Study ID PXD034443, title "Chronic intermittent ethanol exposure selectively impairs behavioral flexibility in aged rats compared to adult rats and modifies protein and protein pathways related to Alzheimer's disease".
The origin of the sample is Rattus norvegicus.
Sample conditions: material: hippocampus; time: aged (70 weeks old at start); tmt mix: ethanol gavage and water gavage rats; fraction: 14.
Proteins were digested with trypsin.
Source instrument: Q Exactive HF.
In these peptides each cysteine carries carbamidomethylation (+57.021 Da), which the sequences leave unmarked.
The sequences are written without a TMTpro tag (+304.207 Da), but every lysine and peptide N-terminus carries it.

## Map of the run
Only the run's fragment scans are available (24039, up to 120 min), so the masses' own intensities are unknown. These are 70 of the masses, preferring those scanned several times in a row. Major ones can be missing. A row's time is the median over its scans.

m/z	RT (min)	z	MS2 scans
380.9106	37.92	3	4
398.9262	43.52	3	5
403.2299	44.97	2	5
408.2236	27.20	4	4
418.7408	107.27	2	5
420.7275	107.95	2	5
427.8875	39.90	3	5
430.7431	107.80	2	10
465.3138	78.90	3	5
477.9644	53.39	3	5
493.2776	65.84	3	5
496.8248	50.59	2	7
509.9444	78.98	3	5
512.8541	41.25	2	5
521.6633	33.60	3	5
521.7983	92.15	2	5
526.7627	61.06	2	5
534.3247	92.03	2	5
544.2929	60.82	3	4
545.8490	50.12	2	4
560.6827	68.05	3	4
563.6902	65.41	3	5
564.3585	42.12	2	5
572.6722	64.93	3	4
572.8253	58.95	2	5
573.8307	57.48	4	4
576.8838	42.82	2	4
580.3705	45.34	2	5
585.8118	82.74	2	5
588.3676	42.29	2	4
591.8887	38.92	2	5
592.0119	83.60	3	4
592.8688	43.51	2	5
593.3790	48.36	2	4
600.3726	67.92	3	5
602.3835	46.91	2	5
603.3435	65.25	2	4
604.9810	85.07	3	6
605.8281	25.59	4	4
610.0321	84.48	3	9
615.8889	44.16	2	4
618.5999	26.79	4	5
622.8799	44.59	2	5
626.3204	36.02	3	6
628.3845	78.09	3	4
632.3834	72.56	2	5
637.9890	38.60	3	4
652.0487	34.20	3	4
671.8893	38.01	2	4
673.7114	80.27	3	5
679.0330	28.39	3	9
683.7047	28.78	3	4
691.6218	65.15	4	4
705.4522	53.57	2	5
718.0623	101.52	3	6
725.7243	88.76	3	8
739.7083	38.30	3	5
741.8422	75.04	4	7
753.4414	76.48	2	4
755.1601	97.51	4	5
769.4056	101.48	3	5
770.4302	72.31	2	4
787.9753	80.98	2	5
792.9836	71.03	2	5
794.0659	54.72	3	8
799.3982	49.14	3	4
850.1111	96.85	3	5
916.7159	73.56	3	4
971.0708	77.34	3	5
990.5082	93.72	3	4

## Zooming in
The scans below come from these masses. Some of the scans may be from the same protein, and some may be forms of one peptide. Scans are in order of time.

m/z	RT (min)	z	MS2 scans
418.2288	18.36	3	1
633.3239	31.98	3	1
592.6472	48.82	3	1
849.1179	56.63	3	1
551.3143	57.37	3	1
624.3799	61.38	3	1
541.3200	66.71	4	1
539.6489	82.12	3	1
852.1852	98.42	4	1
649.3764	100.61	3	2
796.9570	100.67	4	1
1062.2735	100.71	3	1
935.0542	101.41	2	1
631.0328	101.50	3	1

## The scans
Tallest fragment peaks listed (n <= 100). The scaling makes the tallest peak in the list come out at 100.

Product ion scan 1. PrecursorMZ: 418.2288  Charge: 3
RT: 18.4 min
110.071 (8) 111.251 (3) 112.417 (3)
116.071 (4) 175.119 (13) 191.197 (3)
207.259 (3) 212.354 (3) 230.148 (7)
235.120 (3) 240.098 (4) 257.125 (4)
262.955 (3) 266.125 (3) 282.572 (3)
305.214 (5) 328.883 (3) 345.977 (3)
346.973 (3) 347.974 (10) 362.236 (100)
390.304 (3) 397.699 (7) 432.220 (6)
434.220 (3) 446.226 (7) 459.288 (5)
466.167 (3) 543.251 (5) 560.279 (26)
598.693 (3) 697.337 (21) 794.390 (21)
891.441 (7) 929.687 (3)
ID: GPPHQQER
Conf.: 0.99
Competing matches: none close
Peak labels:
110.07	immonium H
175.12	y1
235.12	internal PH
257.13	internal QQ
266.13	internal HQ
305.21	cleaved tag
362.24	b1
397.70	y6++
432.22	y3
446.23	y7++
459.29	b2
543.25	y4-NH3
560.28	y4
697.34	y5
794.39	y6
891.44	y7

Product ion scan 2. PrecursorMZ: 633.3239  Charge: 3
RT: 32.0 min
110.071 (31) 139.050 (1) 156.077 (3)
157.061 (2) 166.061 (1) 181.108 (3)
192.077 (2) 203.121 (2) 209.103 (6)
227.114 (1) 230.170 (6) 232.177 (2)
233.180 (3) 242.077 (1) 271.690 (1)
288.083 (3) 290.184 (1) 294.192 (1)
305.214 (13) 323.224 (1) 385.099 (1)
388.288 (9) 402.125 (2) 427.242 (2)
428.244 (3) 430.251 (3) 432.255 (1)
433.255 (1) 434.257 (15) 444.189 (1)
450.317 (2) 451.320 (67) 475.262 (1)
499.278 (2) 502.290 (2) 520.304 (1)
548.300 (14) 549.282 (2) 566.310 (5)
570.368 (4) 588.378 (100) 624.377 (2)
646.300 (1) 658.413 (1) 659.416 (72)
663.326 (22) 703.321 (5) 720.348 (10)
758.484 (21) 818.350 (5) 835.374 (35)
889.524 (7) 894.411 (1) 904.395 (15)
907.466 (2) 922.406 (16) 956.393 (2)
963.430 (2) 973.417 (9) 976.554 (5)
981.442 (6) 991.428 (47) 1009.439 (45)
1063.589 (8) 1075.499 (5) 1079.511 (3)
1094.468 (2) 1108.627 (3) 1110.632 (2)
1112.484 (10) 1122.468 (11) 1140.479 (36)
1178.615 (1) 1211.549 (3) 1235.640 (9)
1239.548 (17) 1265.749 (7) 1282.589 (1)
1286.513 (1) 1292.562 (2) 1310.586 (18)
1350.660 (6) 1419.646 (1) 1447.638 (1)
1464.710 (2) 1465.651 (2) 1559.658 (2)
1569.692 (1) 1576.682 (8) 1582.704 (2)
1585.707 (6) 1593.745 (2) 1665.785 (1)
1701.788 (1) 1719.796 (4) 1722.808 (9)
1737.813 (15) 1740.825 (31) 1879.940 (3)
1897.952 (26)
ID: ENN(+0.98)GDSSMVAHK
Conf.: 0.98
Competing matches: none close
Peak labels:
110.07	immonium H
181.11	internal AH-CO
209.10	internal AH
288.08	internal N(+0.98)GD
305.21	cleaved tag
402.13	internal NN(+0.98)GD
434.26	b1
451.32	y1
520.30	a2
548.30	b2
570.37	y2-H2O
588.38	y2
646.30	b3-NH3
659.42	y3
663.33	b3
703.32	b4-NH3
720.35	b4
758.48	y4
818.35	b5-NH3
835.37	b5
889.52	y5
894.41	a6
904.40	b6-H2O
922.41	b6
976.55	y6
981.44	a7
991.43	b7-H2O
1009.44	b7
1063.59	y7
1112.48	a8
1122.47	b8-H2O
1140.48	b8
1178.62	y8
1211.55	a9
1235.64	y9
1239.55	b9
1282.59	a10
1310.59	b10
1350.66	y10
1419.65	a11
1447.64	b11
1464.71	y11
1897.95	prec

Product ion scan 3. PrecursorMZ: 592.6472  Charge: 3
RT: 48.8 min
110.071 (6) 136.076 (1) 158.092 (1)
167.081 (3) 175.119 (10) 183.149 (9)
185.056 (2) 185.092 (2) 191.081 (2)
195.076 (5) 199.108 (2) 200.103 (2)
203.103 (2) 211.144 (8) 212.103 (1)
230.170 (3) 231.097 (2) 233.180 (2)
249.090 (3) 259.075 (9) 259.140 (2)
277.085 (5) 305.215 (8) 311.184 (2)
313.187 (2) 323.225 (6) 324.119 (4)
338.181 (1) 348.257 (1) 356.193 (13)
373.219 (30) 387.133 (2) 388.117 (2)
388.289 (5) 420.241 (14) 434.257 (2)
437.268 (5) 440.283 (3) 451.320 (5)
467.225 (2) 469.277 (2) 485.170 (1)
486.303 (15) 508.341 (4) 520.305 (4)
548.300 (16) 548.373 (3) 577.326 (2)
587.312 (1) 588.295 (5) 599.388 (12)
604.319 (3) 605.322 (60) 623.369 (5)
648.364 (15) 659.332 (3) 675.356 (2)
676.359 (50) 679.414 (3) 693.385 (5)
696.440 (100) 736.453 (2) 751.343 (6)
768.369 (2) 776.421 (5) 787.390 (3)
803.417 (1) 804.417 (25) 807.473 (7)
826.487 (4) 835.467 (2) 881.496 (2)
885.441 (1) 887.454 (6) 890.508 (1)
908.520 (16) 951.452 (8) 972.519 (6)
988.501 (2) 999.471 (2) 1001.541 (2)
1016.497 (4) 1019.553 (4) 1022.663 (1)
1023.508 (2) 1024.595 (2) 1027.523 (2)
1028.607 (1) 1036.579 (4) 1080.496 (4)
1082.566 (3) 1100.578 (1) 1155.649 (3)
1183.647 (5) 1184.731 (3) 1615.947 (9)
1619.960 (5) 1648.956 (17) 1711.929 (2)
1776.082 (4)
ID: DQGAQM(+15.99)EPLLPTR
Conf.: 0.99
Competing matches: none close
Peak labels:
158.09	y1-NH3
175.12	y1
183.15	internal PL-CO
199.11	internal PT
200.10	internal AQ
211.14	internal PL
249.09	internal M(+15.99)E-CO
259.08	internal M(+15.99)E-H2O
259.14	y2-NH3
277.09	internal M(+15.99)E
305.22	cleaved tag
356.19	y3-NH3
373.22	y3
420.24	b1
469.28	y4-NH3
486.30	y4
520.31	a2
548.30	b2
577.33	a3
587.31	b3-H2O
588.30	b3-NH3
599.39	y5
605.32	b3
648.36	a4
659.33	b4-NH3
676.36	b4
679.41	y6-NH3
696.44	y6
776.42	a5
787.39	b5-NH3
804.42	b5
807.47	y7-H2O
887.45	b6-CH4SO
908.52	y8-CH4SO
951.45	b6
972.52	y8
1016.50	b7-CH4SO
1036.58	y9-CH4SO
1080.50	b7
1082.57	y9-H2O
1100.58	y9

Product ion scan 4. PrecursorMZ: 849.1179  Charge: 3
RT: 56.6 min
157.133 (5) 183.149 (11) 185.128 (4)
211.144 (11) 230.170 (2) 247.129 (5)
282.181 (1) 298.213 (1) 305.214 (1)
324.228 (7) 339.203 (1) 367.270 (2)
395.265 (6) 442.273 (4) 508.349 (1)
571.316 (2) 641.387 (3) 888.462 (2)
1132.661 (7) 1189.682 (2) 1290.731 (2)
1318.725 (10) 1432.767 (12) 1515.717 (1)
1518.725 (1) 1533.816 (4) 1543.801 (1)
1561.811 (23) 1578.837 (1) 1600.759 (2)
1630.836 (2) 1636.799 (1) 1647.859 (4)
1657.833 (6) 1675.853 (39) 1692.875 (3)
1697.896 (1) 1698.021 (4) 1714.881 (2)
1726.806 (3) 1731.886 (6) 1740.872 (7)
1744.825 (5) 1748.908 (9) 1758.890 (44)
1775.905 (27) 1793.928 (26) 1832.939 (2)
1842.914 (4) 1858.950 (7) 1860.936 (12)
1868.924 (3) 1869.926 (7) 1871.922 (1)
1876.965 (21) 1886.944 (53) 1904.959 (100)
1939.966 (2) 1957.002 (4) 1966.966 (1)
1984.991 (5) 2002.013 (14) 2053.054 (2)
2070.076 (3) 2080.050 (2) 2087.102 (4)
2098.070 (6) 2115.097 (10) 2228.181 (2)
ID: HEEKGENENTQPLLALD
Conf.: 0.99
Competing matches: none close
Peak labels:
157.13	internal LA-CO
183.15	internal PL-CO
185.13	internal LA
211.14	internal PL
247.13	y2
298.21	internal LLA
305.21	cleaved tag
324.23	internal PLL
339.20	internal QPL
395.27	internal PLLA
442.27	b1
508.35	internal PLLAL
571.32	b2
641.39	y6
1132.66	b4
1189.68	b5
1290.73	a6
1318.73	b6
1432.77	b7
1533.82	a8
1543.80	b8-H2O
1561.81	b8
1647.86	a9
1657.83	b9-H2O
1675.85	b9
1758.89	b10-H2O
1876.97	a11
1886.94	b11-H2O
1904.96	b11
1984.99	b12-NH3
2002.01	b12
2087.10	a13
2098.07	b13-NH3
2115.10	b13
2228.18	b14

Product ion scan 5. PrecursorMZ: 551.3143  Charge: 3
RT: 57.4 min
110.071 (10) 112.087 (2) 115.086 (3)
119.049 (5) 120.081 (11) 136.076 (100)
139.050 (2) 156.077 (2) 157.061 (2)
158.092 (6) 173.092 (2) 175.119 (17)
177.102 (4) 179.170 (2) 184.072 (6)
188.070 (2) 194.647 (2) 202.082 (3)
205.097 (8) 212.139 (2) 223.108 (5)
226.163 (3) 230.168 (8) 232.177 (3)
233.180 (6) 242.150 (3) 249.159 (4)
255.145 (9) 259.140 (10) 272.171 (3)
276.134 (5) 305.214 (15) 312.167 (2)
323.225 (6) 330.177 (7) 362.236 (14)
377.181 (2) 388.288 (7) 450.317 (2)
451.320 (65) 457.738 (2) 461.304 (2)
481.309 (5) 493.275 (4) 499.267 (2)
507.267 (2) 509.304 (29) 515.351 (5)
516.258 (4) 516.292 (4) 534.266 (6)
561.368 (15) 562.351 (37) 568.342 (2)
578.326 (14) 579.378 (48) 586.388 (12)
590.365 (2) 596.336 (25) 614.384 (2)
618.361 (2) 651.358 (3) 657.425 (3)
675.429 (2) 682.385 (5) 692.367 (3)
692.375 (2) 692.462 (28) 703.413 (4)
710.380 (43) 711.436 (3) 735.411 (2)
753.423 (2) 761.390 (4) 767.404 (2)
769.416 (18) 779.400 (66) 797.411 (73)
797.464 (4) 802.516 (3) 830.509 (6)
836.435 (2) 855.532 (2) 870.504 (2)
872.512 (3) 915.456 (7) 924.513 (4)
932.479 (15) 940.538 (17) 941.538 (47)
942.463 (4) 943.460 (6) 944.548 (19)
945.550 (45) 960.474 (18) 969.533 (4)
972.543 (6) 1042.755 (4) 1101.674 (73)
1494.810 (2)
ID: GFSNSYLQK
Conf.: 0.99
Competing matches: none close
Peak labels:
120.08	immonium F
136.08	immonium Y
184.07	internal SN-H2O
202.08	internal SN
226.16	y1++
242.15	internal LQ
305.21	cleaved tag
362.24	b1
451.32	y1
481.31	a2
509.30	b2
561.37	y2-H2O
562.35	y2-NH3
568.34	a3
578.33	b3-H2O
579.38	y2
596.34	b3
682.39	a4
692.37	b4-H2O
692.46	y3
710.38	b4
769.42	a5
779.40	b5-H2O
797.41	b5
855.53	y4
932.48	a6
942.46	b6-H2O
960.47	b6

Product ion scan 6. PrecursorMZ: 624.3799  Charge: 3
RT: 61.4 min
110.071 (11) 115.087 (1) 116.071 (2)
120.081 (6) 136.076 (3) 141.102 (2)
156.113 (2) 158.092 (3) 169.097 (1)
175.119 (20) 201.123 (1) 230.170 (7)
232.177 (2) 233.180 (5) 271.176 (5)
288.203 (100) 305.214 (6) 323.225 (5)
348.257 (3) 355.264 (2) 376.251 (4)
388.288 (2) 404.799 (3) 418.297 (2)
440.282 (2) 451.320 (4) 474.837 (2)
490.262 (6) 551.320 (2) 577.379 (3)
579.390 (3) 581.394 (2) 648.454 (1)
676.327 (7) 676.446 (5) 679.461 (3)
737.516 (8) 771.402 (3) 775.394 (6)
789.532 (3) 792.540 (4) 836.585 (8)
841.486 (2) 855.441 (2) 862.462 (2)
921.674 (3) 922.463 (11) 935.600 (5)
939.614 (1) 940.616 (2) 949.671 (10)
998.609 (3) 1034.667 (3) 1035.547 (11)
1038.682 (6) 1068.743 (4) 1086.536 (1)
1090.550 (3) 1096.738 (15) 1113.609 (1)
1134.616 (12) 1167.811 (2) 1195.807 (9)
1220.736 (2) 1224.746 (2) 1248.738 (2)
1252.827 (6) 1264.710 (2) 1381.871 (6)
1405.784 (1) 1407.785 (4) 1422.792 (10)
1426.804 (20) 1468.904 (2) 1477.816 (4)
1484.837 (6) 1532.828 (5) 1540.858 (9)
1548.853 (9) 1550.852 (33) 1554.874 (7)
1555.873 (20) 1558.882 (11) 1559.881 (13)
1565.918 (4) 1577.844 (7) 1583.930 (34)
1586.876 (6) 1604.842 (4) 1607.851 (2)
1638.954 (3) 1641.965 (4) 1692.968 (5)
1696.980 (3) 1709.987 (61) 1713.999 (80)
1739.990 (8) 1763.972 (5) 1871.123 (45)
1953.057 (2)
ID: KVLFVGESDIR
Conf.: 0.99
Competing matches: none close
Peak labels:
120.08	immonium F
158.09	y1-NH3
175.12	y1
271.18	y2-NH3
288.20	y2
305.21	cleaved tag
490.26	y4
676.33	y6
737.52	b1
775.39	y7
836.59	b2
921.67	a3
922.46	y8
949.67	b3
1035.55	y9
1068.74	a4
1096.74	b4
1134.62	y10
1167.81	a5
1195.81	b5
1252.83	b6
1381.87	b7
1468.90	b8
1565.92	b9-H2O
1583.93	b9
1871.12	prec

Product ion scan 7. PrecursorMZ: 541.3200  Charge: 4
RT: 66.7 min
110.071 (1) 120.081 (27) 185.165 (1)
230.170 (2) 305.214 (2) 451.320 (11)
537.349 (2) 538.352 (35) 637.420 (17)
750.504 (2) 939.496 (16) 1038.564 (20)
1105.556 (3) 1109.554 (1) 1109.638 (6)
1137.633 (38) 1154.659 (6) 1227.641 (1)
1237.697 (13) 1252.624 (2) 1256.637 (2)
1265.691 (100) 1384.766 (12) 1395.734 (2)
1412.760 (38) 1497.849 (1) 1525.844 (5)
ID: HRPEDVVQFLVSK
Conf.: 0.99
Competing matches: none close
Peak labels:
110.07	immonium H
120.08	immonium F
305.21	cleaved tag
451.32	y1
538.35	y2
637.42	y3
750.50	y4
939.50	b5
1038.56	b6
1109.64	a7
1137.63	b7
1237.70	a8
1265.69	b8
1384.77	a9
1395.73	b9-NH3
1412.76	b9
1497.85	a10
1525.84	b10

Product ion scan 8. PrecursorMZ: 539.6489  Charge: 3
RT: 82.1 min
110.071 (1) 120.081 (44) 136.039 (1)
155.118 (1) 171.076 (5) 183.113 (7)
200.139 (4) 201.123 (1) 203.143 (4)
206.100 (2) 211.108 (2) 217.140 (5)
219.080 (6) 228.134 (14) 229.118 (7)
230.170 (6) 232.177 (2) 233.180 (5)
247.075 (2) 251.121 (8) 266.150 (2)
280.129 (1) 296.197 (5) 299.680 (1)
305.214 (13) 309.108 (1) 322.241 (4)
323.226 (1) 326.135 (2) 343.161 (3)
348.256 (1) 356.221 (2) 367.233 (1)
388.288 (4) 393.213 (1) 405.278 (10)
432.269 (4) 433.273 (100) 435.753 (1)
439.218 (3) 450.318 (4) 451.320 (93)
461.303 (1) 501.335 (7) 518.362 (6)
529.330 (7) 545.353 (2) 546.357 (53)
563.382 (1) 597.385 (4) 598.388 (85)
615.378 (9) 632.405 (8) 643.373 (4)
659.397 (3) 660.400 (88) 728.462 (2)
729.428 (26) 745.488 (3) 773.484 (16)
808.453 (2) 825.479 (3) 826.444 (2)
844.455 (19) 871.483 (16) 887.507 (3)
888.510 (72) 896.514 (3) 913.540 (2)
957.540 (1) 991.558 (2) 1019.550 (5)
ID: QLNLDMFK
Conf.: 0.99
Competing matches: none close
Peak labels:
120.08	immonium F
200.14	internal LN-CO
201.12	internal LD-CO
219.08	internal DM-CO
228.13	internal LN
229.12	internal LD
247.08	internal DM
305.21	cleaved tag
343.16	internal NLD
405.28	a1
433.27	b1
451.32	y1
518.36	a2
529.33	b2-NH3
546.36	b2
598.39	y2
632.41	a3
643.37	b3-NH3
660.40	b3
729.43	y3
745.49	a4
773.48	b4
826.44	y4-H2O
844.46	y4
871.48	b5-NH3
888.51	b5
957.54	y5
991.56	a6
1019.55	b6

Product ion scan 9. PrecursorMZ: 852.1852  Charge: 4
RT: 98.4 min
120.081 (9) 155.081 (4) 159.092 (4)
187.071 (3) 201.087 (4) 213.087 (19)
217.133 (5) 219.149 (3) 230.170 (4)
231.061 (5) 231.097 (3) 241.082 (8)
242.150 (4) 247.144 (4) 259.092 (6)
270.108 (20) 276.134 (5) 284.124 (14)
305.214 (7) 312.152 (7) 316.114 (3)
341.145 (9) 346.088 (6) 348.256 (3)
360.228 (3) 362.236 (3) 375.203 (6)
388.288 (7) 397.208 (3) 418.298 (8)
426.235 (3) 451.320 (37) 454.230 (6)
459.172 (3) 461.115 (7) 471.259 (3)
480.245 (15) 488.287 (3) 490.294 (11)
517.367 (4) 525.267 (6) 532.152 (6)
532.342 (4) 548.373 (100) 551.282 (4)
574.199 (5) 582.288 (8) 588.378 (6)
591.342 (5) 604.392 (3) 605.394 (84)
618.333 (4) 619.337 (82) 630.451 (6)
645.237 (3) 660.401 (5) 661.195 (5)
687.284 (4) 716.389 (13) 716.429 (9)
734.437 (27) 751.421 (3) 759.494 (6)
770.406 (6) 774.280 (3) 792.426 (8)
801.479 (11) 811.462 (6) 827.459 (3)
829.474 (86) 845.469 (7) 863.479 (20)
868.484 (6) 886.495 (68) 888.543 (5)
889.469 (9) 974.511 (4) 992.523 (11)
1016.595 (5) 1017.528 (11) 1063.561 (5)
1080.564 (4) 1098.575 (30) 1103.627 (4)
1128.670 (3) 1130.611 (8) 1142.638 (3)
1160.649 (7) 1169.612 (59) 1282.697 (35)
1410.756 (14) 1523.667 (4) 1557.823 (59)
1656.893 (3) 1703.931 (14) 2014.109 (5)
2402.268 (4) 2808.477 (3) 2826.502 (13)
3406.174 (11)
ID: GQEPLGPDALQFVLLDDDDAEEEGPK
Conf.: 0.99
Competing matches: none close
Peak labels:
120.08	immonium F
155.08	internal GP
187.07	internal DA
201.09	internal AE
213.09	internal PD
219.15	internal FV-CO
231.06	internal DD
231.10	internal EE-CO
241.08	internal EE-H2O
242.15	internal LQ
247.14	internal FV
259.09	internal EE
270.11	internal GPD
276.13	internal QF
284.12	internal PDA
305.21	cleaved tag
316.11	internal DAE
341.15	internal GPDA
346.09	internal DDD
360.23	internal FVL
362.24	b1
375.20	internal QFV
397.21	internal EPLG
451.32	y1
459.17	internal LDDD
461.12	internal DDDD
480.25	internal PLGPD
488.29	internal LQFV
490.29	b2
525.27	internal PDALQ
548.37	y2
551.28	internal PLGPDA
591.34	a3
605.39	y3
619.34	b3
716.39	b4
716.43	y4-H2O
734.44	y4
801.48	a5
811.46	b5-H2O
829.47	b5
845.47	y5-H2O
863.48	y5
868.48	b6-H2O
886.50	b6
974.51	y6-H2O
992.52	y6
1063.56	y7
1080.56	b8-H2O
1098.58	b8
1169.61	b9
1282.70	b10
1410.76	b11
1523.67	y11
1557.82	b12
1656.89	b13

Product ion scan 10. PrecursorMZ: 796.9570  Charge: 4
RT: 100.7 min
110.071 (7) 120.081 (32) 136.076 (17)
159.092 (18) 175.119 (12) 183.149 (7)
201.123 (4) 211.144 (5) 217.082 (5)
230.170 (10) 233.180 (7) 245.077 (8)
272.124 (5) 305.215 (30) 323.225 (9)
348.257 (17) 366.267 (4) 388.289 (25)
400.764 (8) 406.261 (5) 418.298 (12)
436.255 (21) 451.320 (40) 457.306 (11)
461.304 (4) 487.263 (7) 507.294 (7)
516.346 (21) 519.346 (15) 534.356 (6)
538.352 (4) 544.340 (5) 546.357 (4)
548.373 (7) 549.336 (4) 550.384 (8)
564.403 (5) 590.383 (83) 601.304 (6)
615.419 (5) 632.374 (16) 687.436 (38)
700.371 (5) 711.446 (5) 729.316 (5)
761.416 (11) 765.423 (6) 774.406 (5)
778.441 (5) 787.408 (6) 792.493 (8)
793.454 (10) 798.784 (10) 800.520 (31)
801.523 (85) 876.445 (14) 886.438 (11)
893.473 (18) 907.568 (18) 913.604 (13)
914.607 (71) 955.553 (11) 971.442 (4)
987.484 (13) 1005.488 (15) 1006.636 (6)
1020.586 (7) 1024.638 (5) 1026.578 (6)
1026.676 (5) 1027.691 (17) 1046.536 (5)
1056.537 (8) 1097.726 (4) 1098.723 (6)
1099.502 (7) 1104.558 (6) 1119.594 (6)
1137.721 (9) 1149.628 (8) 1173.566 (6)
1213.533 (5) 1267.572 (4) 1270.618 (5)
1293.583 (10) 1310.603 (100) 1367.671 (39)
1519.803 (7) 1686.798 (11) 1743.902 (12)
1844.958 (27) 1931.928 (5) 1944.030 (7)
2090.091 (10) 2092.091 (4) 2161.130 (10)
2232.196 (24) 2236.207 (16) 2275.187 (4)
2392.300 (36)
ID: TLAPLLLAFVTKPNGALESCSFAR
Conf.: 0.90
Competing matches: none close
Peak labels:
120.08	immonium F
175.12	y1
305.22	cleaved tag
406.26	b1
519.35	b2
590.38	b3
687.44	b4
800.52	b5
913.60	b6
1097.73	b8

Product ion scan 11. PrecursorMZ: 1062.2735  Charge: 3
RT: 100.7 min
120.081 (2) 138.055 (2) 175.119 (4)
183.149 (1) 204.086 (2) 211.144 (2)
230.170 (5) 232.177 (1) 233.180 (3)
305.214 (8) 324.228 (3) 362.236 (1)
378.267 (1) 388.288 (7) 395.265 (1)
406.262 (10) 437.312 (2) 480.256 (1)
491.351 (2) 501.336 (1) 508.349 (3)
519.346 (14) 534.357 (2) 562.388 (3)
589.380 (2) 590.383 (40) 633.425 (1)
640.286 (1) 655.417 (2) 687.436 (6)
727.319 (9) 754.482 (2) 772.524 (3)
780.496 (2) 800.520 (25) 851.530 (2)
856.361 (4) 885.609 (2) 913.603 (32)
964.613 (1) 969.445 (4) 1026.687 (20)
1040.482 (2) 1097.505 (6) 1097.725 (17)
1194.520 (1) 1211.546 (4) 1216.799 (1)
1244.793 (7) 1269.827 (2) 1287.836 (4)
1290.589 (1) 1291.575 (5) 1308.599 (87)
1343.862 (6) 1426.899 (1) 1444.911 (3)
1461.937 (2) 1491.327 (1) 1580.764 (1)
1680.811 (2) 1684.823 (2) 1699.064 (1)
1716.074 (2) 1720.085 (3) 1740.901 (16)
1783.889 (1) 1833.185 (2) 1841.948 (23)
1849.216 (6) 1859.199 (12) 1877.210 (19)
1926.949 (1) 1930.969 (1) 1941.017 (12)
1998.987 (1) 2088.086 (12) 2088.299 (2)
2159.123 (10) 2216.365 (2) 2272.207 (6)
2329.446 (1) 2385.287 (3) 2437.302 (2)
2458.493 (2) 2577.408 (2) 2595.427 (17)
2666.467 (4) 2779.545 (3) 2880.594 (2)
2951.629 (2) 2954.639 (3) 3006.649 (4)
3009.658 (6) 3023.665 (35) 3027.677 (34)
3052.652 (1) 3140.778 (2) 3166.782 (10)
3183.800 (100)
Same neutral mass as scan 10, at another charge and at about the same time. The peaks in common include that scan's b1, b2, b3, b4, b5, b6, b8 and y1.
ID: TLAPLLLAFVTKPNGALESCSFAR
Conf.: 0.99
Competing matches: none close
Peak labels:
120.08	immonium F
175.12	y1
183.15	internal PL-CO
211.14	internal PL
305.21	cleaved tag
324.23	internal PLL
378.27	a1
395.27	internal LAPL
406.26	b1
437.31	internal PLLL
480.26	y4
491.35	a2
501.34	b2-H2O
508.35	internal PLLLA
519.35	b2
534.36	internal TK
562.39	a3
590.38	b3
633.43	internal VTK
640.29	y5
655.42	internal PLLLAF
687.44	b4
727.32	y6
772.52	a5
780.50	internal FVTK
800.52	b5
856.36	y7
885.61	a6
913.60	b6
969.45	y8
1026.69	b7
1040.48	y9
1097.51	y10
1097.73	b8
1194.52	y11-NH3
1211.55	y11
1216.80	a9
1244.79	b9
1290.59	y12-H2O
1291.58	y12-NH3
1308.60	y12
1343.86	b10
1426.90	b11-H2O
1444.91	b11
1740.90	y13
1841.95	y14
1849.22	a12
1859.20	b12-H2O
1877.21	b12
1941.02	y15
2088.09	y16
2088.30	b14
2159.12	y17
2216.37	b16
2272.21	y18
2329.45	b17
2385.29	y19
2458.49	b18
2577.41	y21-H2O
2595.43	y21
2666.47	y22
2779.55	y23

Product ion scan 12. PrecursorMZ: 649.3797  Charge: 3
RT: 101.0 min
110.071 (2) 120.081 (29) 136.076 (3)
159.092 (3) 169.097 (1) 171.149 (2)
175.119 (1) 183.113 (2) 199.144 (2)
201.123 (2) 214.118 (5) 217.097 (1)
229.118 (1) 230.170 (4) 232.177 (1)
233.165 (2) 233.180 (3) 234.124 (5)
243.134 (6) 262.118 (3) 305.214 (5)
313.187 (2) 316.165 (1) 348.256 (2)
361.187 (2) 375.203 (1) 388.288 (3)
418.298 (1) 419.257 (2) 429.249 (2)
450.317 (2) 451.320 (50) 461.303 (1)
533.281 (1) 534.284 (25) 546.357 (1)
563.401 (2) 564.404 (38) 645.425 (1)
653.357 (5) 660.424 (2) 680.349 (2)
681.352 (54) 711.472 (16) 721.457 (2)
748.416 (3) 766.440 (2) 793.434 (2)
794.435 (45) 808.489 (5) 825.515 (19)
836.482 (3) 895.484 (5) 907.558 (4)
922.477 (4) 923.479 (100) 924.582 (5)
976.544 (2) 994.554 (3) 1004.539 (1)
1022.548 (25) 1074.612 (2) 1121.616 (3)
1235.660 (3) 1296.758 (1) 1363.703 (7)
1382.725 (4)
ID: NDFLEVVNFLK
Conf.: 0.99
Competing matches: none close
Peak labels:
120.08	immonium F
171.15	internal VV-CO
199.14	internal VV
201.12	internal EV-CO
214.12	internal VN
229.12	internal EV
234.12	internal NF-CO
243.13	internal LE
262.12	internal NF
305.21	cleaved tag
313.19	internal VVN
361.19	internal VNF
375.20	internal NFL
419.26	b1
451.32	y1
534.28	b2
564.40	y2
653.36	a3
681.35	b3
711.47	y3
766.44	a4
794.44	b4
808.49	y4-NH3
825.52	y4
895.48	a5
907.56	y5-NH3
923.48	b5
924.58	y5
994.55	a6
1004.54	b6-H2O
1022.55	b6
1121.62	b7
1235.66	b8
1382.73	b9

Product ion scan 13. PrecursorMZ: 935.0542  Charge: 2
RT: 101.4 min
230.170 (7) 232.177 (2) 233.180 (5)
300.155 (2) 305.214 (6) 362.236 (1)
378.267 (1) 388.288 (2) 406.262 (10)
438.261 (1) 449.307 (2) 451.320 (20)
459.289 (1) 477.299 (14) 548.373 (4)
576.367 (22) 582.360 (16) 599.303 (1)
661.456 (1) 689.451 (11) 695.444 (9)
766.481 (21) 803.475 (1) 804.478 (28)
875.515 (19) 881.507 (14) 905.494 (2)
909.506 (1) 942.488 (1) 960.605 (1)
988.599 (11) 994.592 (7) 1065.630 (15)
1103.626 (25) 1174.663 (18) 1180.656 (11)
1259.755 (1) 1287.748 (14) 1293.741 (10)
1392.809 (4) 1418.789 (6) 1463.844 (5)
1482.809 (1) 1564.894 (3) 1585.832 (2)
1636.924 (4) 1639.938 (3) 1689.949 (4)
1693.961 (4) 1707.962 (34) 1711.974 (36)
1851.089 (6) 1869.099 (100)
ID: TAVLDAIDALMK
Conf.: 0.99
Competing matches: none close
Peak labels:
300.16	internal LDA
305.21	cleaved tag
378.27	a1
406.26	b1
449.31	a2
451.32	y1
459.29	b2-H2O
477.30	b2
548.37	a3
576.37	b3
582.36	y2
661.46	a4
689.45	b4
695.44	y3
766.48	y4
804.48	b5
875.52	b6
881.51	y5
960.61	a7
988.60	b7
994.59	y6
1065.63	y7
1103.63	b8
1174.66	b9
1180.66	y8
1259.76	a10
1287.75	b10
1293.74	y9
1392.81	y10
1418.79	b11
1463.84	y11
1869.10	prec

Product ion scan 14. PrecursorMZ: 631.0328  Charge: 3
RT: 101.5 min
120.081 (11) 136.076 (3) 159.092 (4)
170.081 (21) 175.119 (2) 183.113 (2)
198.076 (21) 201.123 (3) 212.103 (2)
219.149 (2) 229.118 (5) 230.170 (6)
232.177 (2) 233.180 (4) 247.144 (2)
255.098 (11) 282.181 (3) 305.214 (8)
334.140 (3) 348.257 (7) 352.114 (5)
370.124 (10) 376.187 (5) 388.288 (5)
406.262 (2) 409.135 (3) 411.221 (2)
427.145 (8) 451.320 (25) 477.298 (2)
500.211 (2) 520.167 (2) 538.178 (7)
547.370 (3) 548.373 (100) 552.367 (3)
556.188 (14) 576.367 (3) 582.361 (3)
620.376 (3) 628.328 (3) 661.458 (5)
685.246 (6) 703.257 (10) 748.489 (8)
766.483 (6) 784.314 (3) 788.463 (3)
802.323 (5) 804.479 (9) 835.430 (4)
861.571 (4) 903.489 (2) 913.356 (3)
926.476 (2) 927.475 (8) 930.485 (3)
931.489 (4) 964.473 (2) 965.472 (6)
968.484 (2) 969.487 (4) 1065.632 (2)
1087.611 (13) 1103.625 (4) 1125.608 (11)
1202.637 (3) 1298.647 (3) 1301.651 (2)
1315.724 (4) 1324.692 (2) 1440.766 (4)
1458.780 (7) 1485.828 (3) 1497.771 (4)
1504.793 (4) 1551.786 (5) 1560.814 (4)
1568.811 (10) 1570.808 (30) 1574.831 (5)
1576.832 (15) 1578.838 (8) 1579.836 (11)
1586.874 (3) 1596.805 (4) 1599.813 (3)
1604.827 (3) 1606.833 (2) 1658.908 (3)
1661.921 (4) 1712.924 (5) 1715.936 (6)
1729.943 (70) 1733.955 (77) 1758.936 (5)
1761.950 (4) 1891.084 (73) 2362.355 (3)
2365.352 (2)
Against scan 13, the neutral mass is about 21.98 Da heavier. Recurring here: scan 13's b1, b2, b3, b5, y1, y2 and y4. Shifted by that mass: scan 13's b8 to 1125.61, b11 to 1440.77, y5 to 903.49, y7 to 1087.61, y8 to 1202.64.
ID: TAVLDAIDALMK + a sodium ion in place of a proton (+21.982 Da) (site open)
Conf.: 0.75
Competing matches: none close
Peak labels:
305.21	cleaved tag
406.26	b1
451.32	y1
477.30	b2
548.37	a3
576.37	b3
582.36	y2
766.48	y4
804.48	b5
903.49	y5
1087.61	y7
1125.61	b8
1202.64	y8
1315.72	y9
1440.77	b11
1485.83	y11
1891.08	prec

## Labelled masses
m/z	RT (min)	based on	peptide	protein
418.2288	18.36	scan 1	GPPHQQER	Slc4a10
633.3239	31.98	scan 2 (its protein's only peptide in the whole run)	ENN(+0.98)GDSSMVAHK	Ppm1e (rests on one peptide)
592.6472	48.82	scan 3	DQGAQM(+15.99)EPLLPTR	Slc4a10
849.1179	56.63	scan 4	HEEKGENENTQPLLALD	Clvs1
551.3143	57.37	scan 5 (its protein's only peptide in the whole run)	GFSNSYLQK	Pde10a (rests on one peptide)
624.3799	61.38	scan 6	KVLFVGESDIR	HCLS1-binding protein 3 (A6HAL7)
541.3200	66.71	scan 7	HRPEDVVQFLVSK	HCLS1-binding protein 3 (A6HAL7)
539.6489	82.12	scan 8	QLNLDMFK	Clvs1
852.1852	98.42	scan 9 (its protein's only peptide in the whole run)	GQEPLGPDALQFVLLDDDDAEEEGPK	Tcf25 (rests on one peptide)
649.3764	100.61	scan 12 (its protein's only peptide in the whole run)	NDFLEVVNFLK	Scyl3 (rests on one peptide)
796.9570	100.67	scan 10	TLAPLLLAFVTKPNGALESCSFAR	Rangap1
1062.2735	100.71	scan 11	TLAPLLLAFVTKPNGALESCSFAR	Rangap1
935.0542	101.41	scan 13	TAVLDAIDALMK	Rangap1
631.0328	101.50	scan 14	TAVLDAIDALMK and a sodium ion in place of a proton (+21.982 Da), position not fixed by the fragments (uncertain)	Rangap1, if the peptide is right

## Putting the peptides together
- Scans 1 and 3: 2 peptides of Sodium-driven chloride bicarbonate exchanger (Slc4a10, Q80ZA5). These scans cover residues 5-17 and 307-314 of its 1117 residues.
- Scans 4 and 8: 2 peptides of Clavesin-1 (Clvs1, A6JFQ6). These scans cover residues 102-109 and 338-354 of its 354 residues.
- Scans 6 and 7: 2 peptides of HCLS1-binding protein 3 (RGD1311331_predicted, A6HAL7). These scans cover residues 57-69 and 96-106 of its 395 residues.
- Scans 10, 11 and 13: 2 peptides of Ran GTPase-activating protein 1 (Rangap1, A0A0G2K5R3). These scans cover residues 535-546 and 601-624 of its 634 residues. Scan 14 may belong here too.